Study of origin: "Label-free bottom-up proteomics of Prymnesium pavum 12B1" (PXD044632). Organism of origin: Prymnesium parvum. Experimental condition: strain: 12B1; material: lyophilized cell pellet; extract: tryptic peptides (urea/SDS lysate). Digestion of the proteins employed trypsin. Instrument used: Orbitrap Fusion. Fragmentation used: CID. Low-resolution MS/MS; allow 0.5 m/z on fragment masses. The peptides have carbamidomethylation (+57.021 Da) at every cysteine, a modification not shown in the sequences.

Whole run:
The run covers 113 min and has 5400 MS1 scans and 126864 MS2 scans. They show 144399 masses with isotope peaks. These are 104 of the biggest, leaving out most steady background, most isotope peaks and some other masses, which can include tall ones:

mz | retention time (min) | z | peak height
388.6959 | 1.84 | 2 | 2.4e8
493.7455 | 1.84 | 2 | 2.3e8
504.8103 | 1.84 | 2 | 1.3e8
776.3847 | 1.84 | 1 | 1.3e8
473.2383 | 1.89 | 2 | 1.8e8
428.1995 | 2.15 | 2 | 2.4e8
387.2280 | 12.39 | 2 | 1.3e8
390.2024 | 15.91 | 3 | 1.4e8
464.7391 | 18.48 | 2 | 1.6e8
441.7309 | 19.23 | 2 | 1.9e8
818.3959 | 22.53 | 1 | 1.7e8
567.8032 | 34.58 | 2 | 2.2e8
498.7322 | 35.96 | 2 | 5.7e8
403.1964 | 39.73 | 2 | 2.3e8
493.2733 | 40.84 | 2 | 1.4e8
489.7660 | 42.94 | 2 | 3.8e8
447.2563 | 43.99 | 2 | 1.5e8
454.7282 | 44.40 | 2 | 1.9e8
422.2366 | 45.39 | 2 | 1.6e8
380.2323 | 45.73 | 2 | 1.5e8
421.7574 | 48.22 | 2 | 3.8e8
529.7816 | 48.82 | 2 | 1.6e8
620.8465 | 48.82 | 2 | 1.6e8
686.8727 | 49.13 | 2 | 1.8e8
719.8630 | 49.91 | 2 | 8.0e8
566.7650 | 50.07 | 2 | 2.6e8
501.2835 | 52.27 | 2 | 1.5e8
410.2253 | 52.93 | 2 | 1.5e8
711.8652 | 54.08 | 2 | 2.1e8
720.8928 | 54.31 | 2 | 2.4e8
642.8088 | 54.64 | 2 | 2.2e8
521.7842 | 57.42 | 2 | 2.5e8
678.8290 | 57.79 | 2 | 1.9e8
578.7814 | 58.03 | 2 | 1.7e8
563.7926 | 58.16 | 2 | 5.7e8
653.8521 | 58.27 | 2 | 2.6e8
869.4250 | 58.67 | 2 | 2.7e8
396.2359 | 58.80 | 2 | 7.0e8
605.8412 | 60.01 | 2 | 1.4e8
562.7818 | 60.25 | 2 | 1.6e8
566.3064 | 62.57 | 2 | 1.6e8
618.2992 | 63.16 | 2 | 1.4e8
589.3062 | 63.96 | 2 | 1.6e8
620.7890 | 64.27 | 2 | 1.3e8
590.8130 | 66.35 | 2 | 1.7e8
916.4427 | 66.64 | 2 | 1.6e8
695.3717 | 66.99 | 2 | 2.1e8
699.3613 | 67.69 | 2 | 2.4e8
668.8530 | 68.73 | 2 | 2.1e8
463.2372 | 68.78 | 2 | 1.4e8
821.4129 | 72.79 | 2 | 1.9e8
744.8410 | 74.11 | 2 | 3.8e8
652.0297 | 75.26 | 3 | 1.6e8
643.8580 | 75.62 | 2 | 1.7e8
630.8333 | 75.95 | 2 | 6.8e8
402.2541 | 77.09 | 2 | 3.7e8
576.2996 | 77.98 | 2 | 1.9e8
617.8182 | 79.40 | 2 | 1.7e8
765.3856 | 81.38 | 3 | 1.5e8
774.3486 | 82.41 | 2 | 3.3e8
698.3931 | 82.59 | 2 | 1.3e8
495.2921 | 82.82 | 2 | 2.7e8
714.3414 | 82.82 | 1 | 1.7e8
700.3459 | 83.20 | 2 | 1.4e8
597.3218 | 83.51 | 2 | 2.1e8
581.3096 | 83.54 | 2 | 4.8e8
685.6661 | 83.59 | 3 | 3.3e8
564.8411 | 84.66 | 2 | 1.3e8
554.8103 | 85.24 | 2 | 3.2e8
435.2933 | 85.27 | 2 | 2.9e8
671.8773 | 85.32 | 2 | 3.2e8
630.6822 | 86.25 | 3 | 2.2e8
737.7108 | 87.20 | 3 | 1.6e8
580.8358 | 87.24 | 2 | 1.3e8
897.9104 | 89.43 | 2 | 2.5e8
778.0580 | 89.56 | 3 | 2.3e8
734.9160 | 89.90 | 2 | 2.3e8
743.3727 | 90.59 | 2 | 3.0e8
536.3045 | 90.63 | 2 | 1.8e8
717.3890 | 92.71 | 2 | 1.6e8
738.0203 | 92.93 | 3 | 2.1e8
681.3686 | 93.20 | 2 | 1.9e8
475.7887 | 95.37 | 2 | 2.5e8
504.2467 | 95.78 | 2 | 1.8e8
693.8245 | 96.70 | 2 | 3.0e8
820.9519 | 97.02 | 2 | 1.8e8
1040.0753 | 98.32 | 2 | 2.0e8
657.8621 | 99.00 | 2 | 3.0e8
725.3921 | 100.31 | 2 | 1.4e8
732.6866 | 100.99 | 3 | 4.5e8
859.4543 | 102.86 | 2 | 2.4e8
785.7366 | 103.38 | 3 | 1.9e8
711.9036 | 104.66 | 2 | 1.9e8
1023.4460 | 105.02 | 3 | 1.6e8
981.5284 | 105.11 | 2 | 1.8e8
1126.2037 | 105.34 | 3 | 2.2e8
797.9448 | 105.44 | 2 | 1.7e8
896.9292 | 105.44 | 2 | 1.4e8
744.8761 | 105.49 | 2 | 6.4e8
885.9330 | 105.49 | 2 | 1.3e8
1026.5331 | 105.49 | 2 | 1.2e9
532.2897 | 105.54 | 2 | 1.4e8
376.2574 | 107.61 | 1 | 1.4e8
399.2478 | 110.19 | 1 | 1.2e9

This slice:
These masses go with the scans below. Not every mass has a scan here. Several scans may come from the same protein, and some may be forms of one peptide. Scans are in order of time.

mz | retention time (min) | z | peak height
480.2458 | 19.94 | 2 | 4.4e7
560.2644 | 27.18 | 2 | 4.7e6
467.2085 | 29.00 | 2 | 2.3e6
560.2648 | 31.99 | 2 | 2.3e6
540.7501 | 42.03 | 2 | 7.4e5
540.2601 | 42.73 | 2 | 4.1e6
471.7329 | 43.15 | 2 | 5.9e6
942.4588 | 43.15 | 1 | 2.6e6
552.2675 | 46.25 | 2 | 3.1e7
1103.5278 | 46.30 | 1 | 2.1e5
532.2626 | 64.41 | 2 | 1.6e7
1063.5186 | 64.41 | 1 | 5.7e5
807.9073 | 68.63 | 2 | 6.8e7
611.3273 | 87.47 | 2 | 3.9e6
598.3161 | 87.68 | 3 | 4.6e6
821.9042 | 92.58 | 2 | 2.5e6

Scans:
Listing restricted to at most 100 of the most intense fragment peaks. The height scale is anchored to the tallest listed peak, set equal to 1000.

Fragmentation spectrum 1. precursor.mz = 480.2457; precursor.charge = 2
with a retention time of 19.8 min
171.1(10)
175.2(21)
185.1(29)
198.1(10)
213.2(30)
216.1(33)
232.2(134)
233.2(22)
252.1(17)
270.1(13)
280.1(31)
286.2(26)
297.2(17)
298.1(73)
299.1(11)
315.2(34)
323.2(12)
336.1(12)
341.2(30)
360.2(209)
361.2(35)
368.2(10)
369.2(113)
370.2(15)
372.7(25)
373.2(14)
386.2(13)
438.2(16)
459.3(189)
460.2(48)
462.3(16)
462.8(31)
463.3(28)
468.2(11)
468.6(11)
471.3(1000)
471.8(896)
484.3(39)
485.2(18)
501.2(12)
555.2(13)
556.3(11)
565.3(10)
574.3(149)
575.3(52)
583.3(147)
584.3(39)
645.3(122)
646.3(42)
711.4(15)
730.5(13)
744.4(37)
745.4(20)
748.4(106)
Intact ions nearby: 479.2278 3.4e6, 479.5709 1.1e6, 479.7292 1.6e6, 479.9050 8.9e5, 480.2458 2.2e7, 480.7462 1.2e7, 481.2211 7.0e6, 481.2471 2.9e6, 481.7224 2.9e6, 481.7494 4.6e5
Peptide candidates:
1. QSVADVQGR (prob. 99%)
Source protein: Plasma membrane ATPase (AB1Y20_014485, A0AB34IDV0)
Peak identities:
- parent-18(2+), 471.3
- y3, 360.2
- y4, 459.3
- y5, 574.3
- b6-17, 583.3
- y2, 232.2
- y6, 645.3
- b4-17, 369.2
- b3-17, 298.1
- y5 M+1, 575.3
- y4 M+1, 460.2
- y6 M+1, 646.3
- b5-17, 484.3
- b6-17 M+1, 584.3
- y7, 744.4
- y3 M+1, 361.2
- b3, 315.2
- b2, 216.1
- y7(2+), 372.7
- y1, 175.2
- y7 M+1, 745.4
- b4-17 M+1, 370.2

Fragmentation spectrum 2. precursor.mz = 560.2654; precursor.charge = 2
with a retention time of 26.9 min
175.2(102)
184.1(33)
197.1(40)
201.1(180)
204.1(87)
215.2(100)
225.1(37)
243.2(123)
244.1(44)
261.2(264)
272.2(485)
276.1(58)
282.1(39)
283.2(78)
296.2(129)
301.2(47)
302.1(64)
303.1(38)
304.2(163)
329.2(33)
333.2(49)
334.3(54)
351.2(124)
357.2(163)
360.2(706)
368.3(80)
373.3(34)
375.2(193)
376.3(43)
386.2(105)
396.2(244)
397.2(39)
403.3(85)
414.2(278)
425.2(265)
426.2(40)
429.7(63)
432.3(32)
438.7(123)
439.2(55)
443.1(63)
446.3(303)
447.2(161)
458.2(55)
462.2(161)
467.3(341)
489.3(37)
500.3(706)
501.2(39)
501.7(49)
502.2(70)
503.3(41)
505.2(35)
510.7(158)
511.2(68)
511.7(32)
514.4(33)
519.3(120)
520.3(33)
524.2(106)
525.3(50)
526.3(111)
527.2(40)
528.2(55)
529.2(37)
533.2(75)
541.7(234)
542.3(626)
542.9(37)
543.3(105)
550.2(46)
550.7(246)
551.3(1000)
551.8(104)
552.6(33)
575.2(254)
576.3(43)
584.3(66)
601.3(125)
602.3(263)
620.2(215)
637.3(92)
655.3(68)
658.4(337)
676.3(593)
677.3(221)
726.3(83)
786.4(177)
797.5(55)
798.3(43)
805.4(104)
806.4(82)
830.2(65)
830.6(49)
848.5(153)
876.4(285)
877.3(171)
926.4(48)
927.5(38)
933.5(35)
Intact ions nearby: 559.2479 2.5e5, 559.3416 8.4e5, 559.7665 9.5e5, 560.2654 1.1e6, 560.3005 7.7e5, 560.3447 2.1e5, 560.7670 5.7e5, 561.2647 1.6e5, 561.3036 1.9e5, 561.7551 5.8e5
Peptide candidates:
1. VSM(ox)QGTPMPR (prob. 99%)
Source protein: Plasma membrane ATPase (AB1Y20_014485, A0AB34IDV0)
Peak identities:
- parent-18(2+), 551.3
- y4, 500.3
- y2, 272.2
- y8(2+), 467.3
- y6, 658.4
- b6-18, 602.3
- b6, 620.2
- y7, 786.4
- b4, 462.2
- y9(2+), 510.7
- b8, 848.5
- y5, 601.3
- b5, 519.3
- y3-17, 386.2
- y1, 175.2
- y3, 403.3
- b5-17, 502.2
- y8, 933.5
- b5 M+1, 520.3

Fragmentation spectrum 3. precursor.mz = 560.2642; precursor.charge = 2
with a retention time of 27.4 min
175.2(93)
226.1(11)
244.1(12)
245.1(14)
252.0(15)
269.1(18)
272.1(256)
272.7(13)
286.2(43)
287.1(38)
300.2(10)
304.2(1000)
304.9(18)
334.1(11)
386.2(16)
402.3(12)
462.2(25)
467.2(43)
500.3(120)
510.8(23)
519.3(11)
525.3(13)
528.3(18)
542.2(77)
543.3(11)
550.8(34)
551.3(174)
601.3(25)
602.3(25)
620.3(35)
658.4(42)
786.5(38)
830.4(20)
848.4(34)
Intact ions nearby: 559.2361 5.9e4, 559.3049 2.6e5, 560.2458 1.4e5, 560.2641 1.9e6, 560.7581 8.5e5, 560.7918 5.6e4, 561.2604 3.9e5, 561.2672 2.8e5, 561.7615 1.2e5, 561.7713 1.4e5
Same precursor as scan 2. Recurring here: that scan's y1, y2, y4, y5, y6, y7, y8(2+) and y9(2+).
Peptide candidates:
1. VSM(ox)QGTPMPR (prob. 99%)
Source protein: Plasma membrane ATPase (AB1Y20_014485, A0AB34IDV0)
Peak identities:
- y2, 272.1
- parent-18(2+), 551.3
- y4, 500.3
- y1, 175.2
- y8(2+), 467.2
- y6, 658.4
- y7, 786.5
- b6, 620.3
- b8, 848.4
- b6-18, 602.3
- b4, 462.2
- y5, 601.3
- y9(2+), 510.8
- b8-18, 830.4
- b5, 519.3

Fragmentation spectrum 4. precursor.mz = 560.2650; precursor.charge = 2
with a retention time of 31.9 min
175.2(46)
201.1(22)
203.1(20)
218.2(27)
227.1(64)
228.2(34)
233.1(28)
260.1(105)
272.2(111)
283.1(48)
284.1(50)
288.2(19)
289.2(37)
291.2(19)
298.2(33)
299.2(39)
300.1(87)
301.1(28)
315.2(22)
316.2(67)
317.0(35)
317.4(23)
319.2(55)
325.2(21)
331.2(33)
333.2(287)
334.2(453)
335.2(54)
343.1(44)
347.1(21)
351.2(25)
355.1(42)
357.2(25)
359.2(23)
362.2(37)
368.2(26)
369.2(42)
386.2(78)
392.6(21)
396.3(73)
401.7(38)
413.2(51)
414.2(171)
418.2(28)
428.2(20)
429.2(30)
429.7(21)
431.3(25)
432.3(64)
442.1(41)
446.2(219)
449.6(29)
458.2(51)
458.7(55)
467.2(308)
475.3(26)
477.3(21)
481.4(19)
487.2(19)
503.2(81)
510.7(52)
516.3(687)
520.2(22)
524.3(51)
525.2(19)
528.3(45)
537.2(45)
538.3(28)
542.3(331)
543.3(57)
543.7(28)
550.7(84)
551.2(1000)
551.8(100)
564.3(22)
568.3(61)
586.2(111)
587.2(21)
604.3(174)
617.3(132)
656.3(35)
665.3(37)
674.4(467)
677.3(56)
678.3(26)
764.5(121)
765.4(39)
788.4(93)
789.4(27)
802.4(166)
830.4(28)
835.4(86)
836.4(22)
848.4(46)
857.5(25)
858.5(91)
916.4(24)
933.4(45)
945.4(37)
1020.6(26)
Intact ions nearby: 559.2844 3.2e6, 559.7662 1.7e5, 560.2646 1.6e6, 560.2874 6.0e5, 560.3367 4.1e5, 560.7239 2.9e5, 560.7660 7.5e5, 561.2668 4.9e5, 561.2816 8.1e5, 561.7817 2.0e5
The same precursor as scan 2, but 5 min later. A modification may sit on another residue here, which would move the fragments between the two sites. Recurring here: scan 2's b8, y1, y2, y8 and y8(2+).
Peptide candidates:
1. VSMQGTPM(ox)PR (prob. 99%)
Source protein: Plasma membrane ATPase (AB1Y20_014485, A0AB34IDV0)
Peak identities:
- parent-18(2+), 551.2
- y4, 516.3
- y6, 674.4
- y8(2+), 467.2
- b4, 446.2
- b6, 604.3
- y7, 802.4
- y5, 617.3
- b6-18, 586.2
- y2, 272.2
- b3-18, 300.1
- b5, 503.2
- b8, 848.4
- y1, 175.2
- y8, 933.4
- b9, 945.4
- y6-18, 656.3
- b4-17, 429.2
- b8-18, 830.4
- a4, 418.2
- y9, 1020.6
- y8-17, 916.4
- b6-18 M+1, 587.2
- b4-18, 428.2

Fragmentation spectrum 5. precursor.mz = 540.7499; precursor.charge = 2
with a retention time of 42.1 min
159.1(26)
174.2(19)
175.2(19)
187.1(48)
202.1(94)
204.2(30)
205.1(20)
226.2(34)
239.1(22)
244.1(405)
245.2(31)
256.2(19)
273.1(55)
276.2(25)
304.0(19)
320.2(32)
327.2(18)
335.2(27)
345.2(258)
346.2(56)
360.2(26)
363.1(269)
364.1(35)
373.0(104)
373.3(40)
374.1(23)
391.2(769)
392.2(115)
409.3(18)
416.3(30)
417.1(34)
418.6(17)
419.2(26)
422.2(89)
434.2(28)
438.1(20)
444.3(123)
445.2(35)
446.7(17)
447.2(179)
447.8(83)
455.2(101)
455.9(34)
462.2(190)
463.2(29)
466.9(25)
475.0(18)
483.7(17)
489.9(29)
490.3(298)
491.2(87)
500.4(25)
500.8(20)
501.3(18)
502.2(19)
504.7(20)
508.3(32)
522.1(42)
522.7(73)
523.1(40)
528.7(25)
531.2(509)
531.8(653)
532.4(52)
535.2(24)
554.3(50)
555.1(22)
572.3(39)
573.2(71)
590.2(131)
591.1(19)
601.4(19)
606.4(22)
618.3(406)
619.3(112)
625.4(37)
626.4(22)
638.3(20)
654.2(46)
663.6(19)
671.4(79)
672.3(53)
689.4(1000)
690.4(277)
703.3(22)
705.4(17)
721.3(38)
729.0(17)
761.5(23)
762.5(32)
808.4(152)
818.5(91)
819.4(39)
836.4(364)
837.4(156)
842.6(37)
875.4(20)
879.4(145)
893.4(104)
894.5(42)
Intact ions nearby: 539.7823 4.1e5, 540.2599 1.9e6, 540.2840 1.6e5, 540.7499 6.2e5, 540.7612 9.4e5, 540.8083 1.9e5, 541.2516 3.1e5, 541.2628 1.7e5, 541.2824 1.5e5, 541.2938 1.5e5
Peptide candidates: no reliable match

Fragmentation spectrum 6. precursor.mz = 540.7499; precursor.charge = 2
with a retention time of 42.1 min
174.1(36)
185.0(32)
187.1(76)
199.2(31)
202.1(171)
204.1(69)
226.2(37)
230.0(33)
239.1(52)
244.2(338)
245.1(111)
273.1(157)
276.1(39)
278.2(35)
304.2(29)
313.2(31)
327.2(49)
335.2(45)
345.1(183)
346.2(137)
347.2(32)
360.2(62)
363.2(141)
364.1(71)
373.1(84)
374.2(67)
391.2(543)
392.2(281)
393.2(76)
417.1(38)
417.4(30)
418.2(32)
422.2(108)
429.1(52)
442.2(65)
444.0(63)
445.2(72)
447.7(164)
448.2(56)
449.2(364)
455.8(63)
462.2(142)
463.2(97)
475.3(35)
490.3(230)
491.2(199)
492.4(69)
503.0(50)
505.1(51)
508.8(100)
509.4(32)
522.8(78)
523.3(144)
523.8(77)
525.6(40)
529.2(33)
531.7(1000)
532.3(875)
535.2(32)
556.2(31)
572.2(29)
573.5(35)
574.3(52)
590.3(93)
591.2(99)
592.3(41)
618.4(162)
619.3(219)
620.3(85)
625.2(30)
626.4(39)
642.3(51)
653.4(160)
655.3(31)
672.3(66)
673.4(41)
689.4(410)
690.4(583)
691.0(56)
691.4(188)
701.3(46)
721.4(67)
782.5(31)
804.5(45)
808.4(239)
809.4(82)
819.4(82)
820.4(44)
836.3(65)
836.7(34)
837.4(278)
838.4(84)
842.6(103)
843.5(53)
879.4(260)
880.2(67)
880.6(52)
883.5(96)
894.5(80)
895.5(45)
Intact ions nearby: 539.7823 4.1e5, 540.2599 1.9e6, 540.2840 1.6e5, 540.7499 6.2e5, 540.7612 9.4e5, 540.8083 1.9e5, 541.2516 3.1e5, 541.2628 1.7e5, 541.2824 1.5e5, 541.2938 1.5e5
Peptide candidates: no reliable match

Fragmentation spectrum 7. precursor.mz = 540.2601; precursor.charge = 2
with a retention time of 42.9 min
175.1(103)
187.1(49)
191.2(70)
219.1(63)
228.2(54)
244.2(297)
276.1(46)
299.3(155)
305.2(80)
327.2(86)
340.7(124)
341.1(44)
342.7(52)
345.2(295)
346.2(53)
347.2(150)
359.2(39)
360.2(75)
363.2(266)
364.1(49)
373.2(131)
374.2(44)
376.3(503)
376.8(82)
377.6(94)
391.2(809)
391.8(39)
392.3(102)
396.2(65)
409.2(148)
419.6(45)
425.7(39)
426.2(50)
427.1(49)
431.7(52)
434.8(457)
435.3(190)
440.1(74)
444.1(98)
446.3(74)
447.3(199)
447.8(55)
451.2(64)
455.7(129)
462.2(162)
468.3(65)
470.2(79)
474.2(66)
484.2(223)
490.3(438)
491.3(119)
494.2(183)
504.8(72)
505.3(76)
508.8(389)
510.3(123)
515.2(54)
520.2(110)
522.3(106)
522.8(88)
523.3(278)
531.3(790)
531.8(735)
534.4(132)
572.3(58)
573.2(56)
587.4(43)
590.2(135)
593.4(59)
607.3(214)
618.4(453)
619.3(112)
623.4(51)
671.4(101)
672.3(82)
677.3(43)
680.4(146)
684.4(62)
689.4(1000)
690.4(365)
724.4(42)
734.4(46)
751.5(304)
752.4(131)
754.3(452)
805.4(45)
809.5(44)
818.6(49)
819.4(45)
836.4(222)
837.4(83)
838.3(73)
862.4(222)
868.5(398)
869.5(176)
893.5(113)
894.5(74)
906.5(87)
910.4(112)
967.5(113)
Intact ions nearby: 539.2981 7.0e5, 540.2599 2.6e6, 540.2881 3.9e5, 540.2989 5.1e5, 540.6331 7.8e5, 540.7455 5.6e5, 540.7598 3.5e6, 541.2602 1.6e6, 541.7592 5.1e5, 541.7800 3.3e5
Peptide candidates:
1. ADGFAQVM(ox)PK (prob. 99%)
Source protein: Plasma membrane ATPase (AB1Y20_014485, A0AB34IDV0)
Peak identities:
- y6, 689.4
- y3 or b4, 391.2
- parent-18(2+), 531.3
- y5, 618.4
- y4, 490.3
- y6 M+1, 690.4
- y2 or b3, 244.2
- y6(2+), 345.2
- a4, 363.2
- b8 or y7, 836.4
- y8(2+), 447.3
- b5, 462.2
- b6, 590.2
- b4-18, 373.2
- y4 M+1, 491.3
- y8, 893.5
- y5 M+1, 619.3
- b7-18, 671.4
- b5-18, 444.1
- y8 M+1, 894.5
- y9(2+), 504.8
- b6-18, 572.3
- b2, 187.1

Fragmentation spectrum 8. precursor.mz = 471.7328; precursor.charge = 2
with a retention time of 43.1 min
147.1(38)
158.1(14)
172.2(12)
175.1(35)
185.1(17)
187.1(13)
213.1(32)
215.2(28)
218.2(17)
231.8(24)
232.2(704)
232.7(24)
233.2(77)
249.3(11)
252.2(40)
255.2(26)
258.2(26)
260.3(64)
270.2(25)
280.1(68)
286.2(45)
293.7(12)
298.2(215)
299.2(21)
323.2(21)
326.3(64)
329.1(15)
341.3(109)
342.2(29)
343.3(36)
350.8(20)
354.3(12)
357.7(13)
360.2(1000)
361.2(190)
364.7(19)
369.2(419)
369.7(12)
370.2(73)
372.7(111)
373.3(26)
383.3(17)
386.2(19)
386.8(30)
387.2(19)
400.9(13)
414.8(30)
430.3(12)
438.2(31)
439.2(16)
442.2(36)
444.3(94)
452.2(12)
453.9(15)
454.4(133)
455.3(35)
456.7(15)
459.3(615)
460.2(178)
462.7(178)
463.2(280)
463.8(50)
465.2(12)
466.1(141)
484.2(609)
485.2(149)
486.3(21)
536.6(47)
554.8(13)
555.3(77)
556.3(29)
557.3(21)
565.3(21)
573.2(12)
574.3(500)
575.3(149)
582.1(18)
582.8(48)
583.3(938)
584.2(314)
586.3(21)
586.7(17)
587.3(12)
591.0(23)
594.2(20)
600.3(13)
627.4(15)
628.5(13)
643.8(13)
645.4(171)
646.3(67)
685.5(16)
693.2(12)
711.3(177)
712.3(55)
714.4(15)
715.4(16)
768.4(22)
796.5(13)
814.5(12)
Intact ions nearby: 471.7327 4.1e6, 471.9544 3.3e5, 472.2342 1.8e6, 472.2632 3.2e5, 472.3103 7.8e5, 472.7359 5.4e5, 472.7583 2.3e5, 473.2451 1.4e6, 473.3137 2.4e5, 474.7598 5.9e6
Relative to scan 1, the neutral mass is about 17.03 Da lighter. The peaks in common include that scan's y1, y2, y3, y4, y5, y6 and y7(2+). Shifted by that mass: that scan's b3 to 298.2.
Peptide candidates:
1. (pyro)-QSVADVQGR (prob. 99%)
Source protein: Plasma membrane ATPase (AB1Y20_014485, A0AB34IDV0)
Peak identities:
- y3, 360.2
- b6, 583.3
- y2, 232.2
- y4, 459.3
- b5, 484.2
- y5, 574.3
- b4, 369.2
- b6 M+1, 584.2
- b3, 298.2
- y3 M+1, 361.2
- parent-18(2+), 462.7
- y4 M+1, 460.2
- b7, 711.3
- y6, 645.4
- y5 M+1, 575.3
- b5 M+1, 485.2
- y7(2+), 372.7
- a6, 555.3
- b3-18, 280.1
- y6 M+1, 646.3
- b7 M+1, 712.3
- y3-17, 343.3
- y1, 175.1
- y2-17, 215.2
- a3, 270.2
- b8, 768.4
- b6-18, 565.3
- y6(2+), 323.2

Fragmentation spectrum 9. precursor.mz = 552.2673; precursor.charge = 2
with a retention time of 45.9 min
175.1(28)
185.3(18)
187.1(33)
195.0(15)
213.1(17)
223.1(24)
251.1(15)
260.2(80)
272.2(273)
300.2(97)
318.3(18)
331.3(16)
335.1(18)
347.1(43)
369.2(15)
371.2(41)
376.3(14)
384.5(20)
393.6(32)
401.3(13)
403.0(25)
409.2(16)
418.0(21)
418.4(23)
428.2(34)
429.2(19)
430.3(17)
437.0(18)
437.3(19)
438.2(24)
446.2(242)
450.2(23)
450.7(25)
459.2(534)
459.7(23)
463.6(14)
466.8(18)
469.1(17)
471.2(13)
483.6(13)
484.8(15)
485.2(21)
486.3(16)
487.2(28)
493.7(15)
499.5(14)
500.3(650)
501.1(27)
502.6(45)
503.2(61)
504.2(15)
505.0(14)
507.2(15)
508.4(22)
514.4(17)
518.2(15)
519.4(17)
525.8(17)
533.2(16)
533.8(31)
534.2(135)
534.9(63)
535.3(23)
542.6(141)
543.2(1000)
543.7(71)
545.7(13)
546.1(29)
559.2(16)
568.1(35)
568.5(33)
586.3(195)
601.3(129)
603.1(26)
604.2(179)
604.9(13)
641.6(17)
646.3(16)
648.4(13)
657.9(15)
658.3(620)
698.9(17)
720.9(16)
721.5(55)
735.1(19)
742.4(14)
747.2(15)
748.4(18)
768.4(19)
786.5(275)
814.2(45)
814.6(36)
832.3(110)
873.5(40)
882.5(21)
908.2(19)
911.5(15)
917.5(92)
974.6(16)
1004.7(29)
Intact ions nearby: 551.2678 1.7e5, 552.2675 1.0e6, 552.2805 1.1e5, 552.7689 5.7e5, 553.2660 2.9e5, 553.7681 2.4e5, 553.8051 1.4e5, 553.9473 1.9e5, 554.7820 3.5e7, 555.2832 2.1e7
Relative to scan 3, the neutral mass is about 15.99 Da lighter. Shared peaks include scan 3's y1, y2, y4, y5, y6 and y7. Moved by the same mass, divided by the ion's charge: that scan's b4 to 446.2, b5 to 503.2, b6 to 604.2, b8 to 832.3, y8(2+) to 459.2.
Peptide candidates:
1. VSMQGTPMPR (prob. 99%)
Source protein: Plasma membrane ATPase (AB1Y20_014485, A0AB34IDV0)
Peak identities:
- parent-18(2+), 543.2
- y4, 500.3
- y6, 658.3
- y8(2+), 459.2
- y7, 786.5
- y2, 272.2
- b4, 446.2
- b6-18, 586.3
- b6, 604.2
- y5, 601.3
- b8, 832.3
- b3-18, 300.2
- y8, 917.5
- b5, 503.2
- b4-18, 428.2
- b2, 187.1
- y1, 175.1
- b5-18, 485.2
- b5 M+1, 504.2

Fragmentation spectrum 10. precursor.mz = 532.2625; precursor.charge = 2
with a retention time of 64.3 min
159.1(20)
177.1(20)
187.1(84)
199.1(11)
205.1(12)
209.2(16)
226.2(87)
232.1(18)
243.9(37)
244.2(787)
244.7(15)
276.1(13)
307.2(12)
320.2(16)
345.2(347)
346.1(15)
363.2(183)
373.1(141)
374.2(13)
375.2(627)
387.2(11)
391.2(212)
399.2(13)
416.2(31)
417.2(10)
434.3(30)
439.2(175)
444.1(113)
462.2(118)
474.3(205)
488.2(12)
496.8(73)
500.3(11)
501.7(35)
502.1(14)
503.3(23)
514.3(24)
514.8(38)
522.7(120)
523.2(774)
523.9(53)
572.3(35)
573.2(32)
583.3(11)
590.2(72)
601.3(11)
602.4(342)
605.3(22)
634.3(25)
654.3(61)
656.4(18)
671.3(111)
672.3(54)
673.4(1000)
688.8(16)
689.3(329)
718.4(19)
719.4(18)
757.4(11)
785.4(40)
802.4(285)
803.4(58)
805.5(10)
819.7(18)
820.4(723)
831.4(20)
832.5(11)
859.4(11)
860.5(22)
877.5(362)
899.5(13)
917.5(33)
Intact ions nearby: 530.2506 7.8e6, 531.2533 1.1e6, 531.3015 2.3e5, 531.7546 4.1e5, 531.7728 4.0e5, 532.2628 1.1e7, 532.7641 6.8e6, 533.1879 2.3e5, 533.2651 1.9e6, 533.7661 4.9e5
Compared with scan 7, the neutral mass is about 16.00 Da lighter. Shared peaks include that scan's b2, b5 and b6. Moved by the same mass, divided by the ion's charge: scan 7's y4 to 474.3, y5 to 602.4, y6 to 673.4, y8 to 877.5, y8(2+) to 439.2.
Peptide candidates:
1. ADGFAQVMPK (prob. 99%)
Source protein: Plasma membrane ATPase (AB1Y20_014485, A0AB34IDV0)
Peak identities:
- y6, 673.4
- y2, 244.2
- parent-18(2+), 523.2
- y7 or b8, 820.4
- y3, 375.2
- y8, 877.5
- y5, 602.4
- b7, 689.3
- b8-18, 802.4
- b4, 391.2
- y4, 474.3
- a4, 363.2
- y8(2+), 439.2
- b4-18, 373.1
- b5, 462.2
- b5-18, 444.1
- b7-18, 671.3
- y2-18 or b3-18, 226.2
- b2, 187.1
- y9(2+), 496.8
- b6, 590.2
- b6-18, 572.3
- b9, 917.5
- a5, 434.3
- y8-17, 860.5
- b4-18 M+1, 374.2

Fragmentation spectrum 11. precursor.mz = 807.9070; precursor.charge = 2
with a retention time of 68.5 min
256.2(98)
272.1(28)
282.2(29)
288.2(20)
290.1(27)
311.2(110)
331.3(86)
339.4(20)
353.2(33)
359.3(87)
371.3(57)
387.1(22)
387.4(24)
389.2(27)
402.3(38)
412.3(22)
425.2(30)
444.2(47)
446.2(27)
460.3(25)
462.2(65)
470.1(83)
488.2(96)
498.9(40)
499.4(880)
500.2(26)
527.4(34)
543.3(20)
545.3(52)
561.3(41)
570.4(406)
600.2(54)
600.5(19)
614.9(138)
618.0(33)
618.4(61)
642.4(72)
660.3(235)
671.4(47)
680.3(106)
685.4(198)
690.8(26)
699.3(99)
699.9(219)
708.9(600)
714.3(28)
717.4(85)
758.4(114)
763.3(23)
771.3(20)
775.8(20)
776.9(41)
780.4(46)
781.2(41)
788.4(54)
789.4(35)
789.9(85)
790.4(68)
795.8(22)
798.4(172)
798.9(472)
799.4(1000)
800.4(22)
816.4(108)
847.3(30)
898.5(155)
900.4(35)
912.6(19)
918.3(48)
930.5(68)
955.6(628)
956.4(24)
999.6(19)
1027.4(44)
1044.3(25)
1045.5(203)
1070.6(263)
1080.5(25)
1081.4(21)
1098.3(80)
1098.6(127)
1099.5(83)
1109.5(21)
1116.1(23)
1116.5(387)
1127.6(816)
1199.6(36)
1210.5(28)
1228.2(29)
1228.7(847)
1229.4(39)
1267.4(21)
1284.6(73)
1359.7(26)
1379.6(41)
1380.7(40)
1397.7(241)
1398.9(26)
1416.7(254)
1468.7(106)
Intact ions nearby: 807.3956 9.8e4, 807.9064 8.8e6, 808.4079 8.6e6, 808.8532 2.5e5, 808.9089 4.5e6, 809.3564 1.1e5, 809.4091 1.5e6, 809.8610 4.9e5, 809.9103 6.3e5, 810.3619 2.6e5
Peptide candidates:
1. VVGMTGDGVNDAPALAK (prob. 99%)
Source protein: Plasma membrane ATPase (AB1Y20_014485, A0AB34IDV0)
Peak identities:
- y8, 799.4
- y5, 499.4
- y13, 1228.7
- y12, 1127.6
- y10, 955.6
- y15(2+), 708.9
- parent-18(2+), 798.9
- y6, 570.4
- b12, 1116.5
- y11, 1070.6
- y15, 1416.7
- b15, 1397.7
- b7, 660.3
- y15-18(2+), 699.9
- b11, 1045.5
- y7, 685.4
- b9-18, 798.4
- y9, 898.5
- y13(2+), 614.9
- b12-18, 1098.6
- y16(2+), 758.4
- b9, 816.4
- y14(2+), 680.3
- b16, 1468.7
- b8-18, 699.3
- b3, 256.2
- b5, 488.2
- a4, 359.3
- y3, 331.3
- b8, 717.4
- b14, 1284.6
- b7-18, 642.4
- b10, 930.5
- a9, 788.4
- b6, 545.3
- b11-18, 1027.4
- b15-18, 1379.6
- y4, 402.3
- y5 M+1, 500.2
- y14, 1359.7
- a5, 460.3
- y10 M+1, 956.4
- b4, 387.4
- y8 M+1, 800.4
- y12-18, 1109.5
- b10-18, 912.6

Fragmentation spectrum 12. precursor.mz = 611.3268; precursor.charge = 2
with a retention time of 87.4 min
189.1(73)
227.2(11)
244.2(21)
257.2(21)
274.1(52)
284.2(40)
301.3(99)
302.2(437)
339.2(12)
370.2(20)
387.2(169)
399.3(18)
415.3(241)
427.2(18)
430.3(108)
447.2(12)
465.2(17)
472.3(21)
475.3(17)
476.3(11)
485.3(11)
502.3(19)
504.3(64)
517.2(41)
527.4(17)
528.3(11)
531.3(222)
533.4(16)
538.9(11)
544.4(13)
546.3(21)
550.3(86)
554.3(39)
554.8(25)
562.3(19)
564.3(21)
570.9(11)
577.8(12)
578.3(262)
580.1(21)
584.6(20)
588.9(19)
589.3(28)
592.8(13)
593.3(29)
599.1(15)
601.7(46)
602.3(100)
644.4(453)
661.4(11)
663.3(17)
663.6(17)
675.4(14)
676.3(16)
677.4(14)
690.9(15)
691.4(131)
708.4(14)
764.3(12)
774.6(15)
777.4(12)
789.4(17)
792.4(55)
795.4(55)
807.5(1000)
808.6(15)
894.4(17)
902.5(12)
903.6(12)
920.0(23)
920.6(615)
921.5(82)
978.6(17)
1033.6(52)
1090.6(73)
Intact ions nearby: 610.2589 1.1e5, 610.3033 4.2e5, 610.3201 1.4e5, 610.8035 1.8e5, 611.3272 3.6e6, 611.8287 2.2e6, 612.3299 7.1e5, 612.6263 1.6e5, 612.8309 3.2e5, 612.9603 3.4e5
Peptide candidates:
1. MGILYITEGPK (prob. 99%)
Source protein: Plasma membrane ATPase (AB1Y20_014485, A0AB34IDV0)
Peak identities:
- y7, 807.5
- y8, 920.6
- y6, 644.4
- b3, 302.2
- b5, 578.3
- b4, 415.3
- y5, 531.3
- a4, 387.2
- b6, 691.4
- y4, 430.3
- parent-18(2+), 602.3
- y3, 301.3
- a5, 550.3
- b2, 189.1
- y10, 1090.6
- b7, 792.4
- a3, 274.1
- y9, 1033.6
- y2, 244.2
- y5-18(2+), 257.2
- y7 M+1, 808.6

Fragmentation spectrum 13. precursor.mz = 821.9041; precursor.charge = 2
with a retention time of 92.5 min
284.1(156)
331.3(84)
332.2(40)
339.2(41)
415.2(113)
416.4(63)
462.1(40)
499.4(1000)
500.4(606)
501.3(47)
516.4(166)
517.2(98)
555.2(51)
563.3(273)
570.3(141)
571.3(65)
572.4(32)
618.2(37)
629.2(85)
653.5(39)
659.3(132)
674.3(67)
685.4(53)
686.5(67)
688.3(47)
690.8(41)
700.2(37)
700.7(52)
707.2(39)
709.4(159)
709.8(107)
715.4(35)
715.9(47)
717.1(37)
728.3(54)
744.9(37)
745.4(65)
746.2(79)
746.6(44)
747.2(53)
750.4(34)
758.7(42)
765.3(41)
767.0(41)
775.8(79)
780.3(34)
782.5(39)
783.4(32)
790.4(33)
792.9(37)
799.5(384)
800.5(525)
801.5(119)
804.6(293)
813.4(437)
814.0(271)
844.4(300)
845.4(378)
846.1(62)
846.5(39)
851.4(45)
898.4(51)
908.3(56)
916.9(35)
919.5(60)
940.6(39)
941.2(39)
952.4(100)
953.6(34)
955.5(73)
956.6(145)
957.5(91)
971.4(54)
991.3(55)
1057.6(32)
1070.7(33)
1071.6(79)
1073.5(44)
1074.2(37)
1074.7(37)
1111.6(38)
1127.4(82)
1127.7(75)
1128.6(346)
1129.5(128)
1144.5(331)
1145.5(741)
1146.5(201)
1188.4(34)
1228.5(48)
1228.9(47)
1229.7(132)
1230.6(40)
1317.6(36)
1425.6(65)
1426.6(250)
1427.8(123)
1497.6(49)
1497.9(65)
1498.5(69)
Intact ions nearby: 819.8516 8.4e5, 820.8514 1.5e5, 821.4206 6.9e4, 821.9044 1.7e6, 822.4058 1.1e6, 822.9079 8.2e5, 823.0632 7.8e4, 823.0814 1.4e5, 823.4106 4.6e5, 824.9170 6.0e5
Against scan 11, the neutral mass is about 27.99 Da heavier. Recurring here: that scan's y3, y5, y6, y7, y8, y9, y10 and y11. Moved by the same mass: scan 11's b3 to 284.1, b4 to 415.2, b5 to 516.4, b7 to 688.3, b8 to 745.4.
Peptide candidates:
1. (fo)-VVGMTGDGVNDAPALAK (prob. 90%)
Source protein: Plasma membrane ATPase (AB1Y20_014485, A0AB34IDV0)
Peak identities:
- y5, 499.4
- y8, 799.5
- b12, 1144.5
- b9, 844.4
- b5, 516.4
- b3, 284.1
- y6, 570.3
- b4, 415.2
- y3, 331.3
- b12-17 or y12, 1127.4
- y10, 955.5
- b15, 1425.6
- y6 M+1, 571.3
- b8, 745.4
- y7, 685.4
- y9, 898.4
- b7, 688.3
- b11, 1073.5
- y11, 1070.7

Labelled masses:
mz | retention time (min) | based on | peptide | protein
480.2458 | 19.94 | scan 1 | QSVADVQGR | Plasma membrane ATPase (A0AB34IDV0)
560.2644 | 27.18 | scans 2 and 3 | VSM(ox)QGTPMPR | Plasma membrane ATPase (A0AB34IDV0)
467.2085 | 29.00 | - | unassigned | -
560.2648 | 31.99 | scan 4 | VSMQGTPM(ox)PR | Plasma membrane ATPase (A0AB34IDV0)
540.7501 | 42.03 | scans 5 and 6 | unassigned | -
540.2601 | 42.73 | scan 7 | ADGFAQVM(ox)PK | Plasma membrane ATPase (A0AB34IDV0)
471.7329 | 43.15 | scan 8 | (pyro)-QSVADVQGR | Plasma membrane ATPase (A0AB34IDV0)
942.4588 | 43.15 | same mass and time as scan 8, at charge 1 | (pyro)-QSVADVQGR | Plasma membrane ATPase (A0AB34IDV0)
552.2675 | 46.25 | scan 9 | VSMQGTPMPR | Plasma membrane ATPase (A0AB34IDV0)
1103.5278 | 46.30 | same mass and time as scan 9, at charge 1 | VSMQGTPMPR | Plasma membrane ATPase (A0AB34IDV0)
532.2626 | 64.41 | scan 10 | ADGFAQVMPK | Plasma membrane ATPase (A0AB34IDV0)
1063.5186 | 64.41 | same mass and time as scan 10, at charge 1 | ADGFAQVMPK | Plasma membrane ATPase (A0AB34IDV0)
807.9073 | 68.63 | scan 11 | VVGMTGDGVNDAPALAK | Plasma membrane ATPase (A0AB34IDV0)
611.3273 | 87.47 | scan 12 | MGILYITEGPK | Plasma membrane ATPase (A0AB34IDV0)
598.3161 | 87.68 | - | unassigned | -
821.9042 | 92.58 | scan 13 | (fo)-VVGMTGDGVNDAPALAK | Plasma membrane ATPase (A0AB34IDV0)

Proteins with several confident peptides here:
- Scans 1, 2, 3, 4, 7, 8, 9, 10, 11, 12 and 13: 5 peptides of Plasma membrane ATPase (AB1Y20_014485, A0AB34IDV0). These scans cover residues 555-564, 579-595, 827-846 and 876-885 of its 885 residues.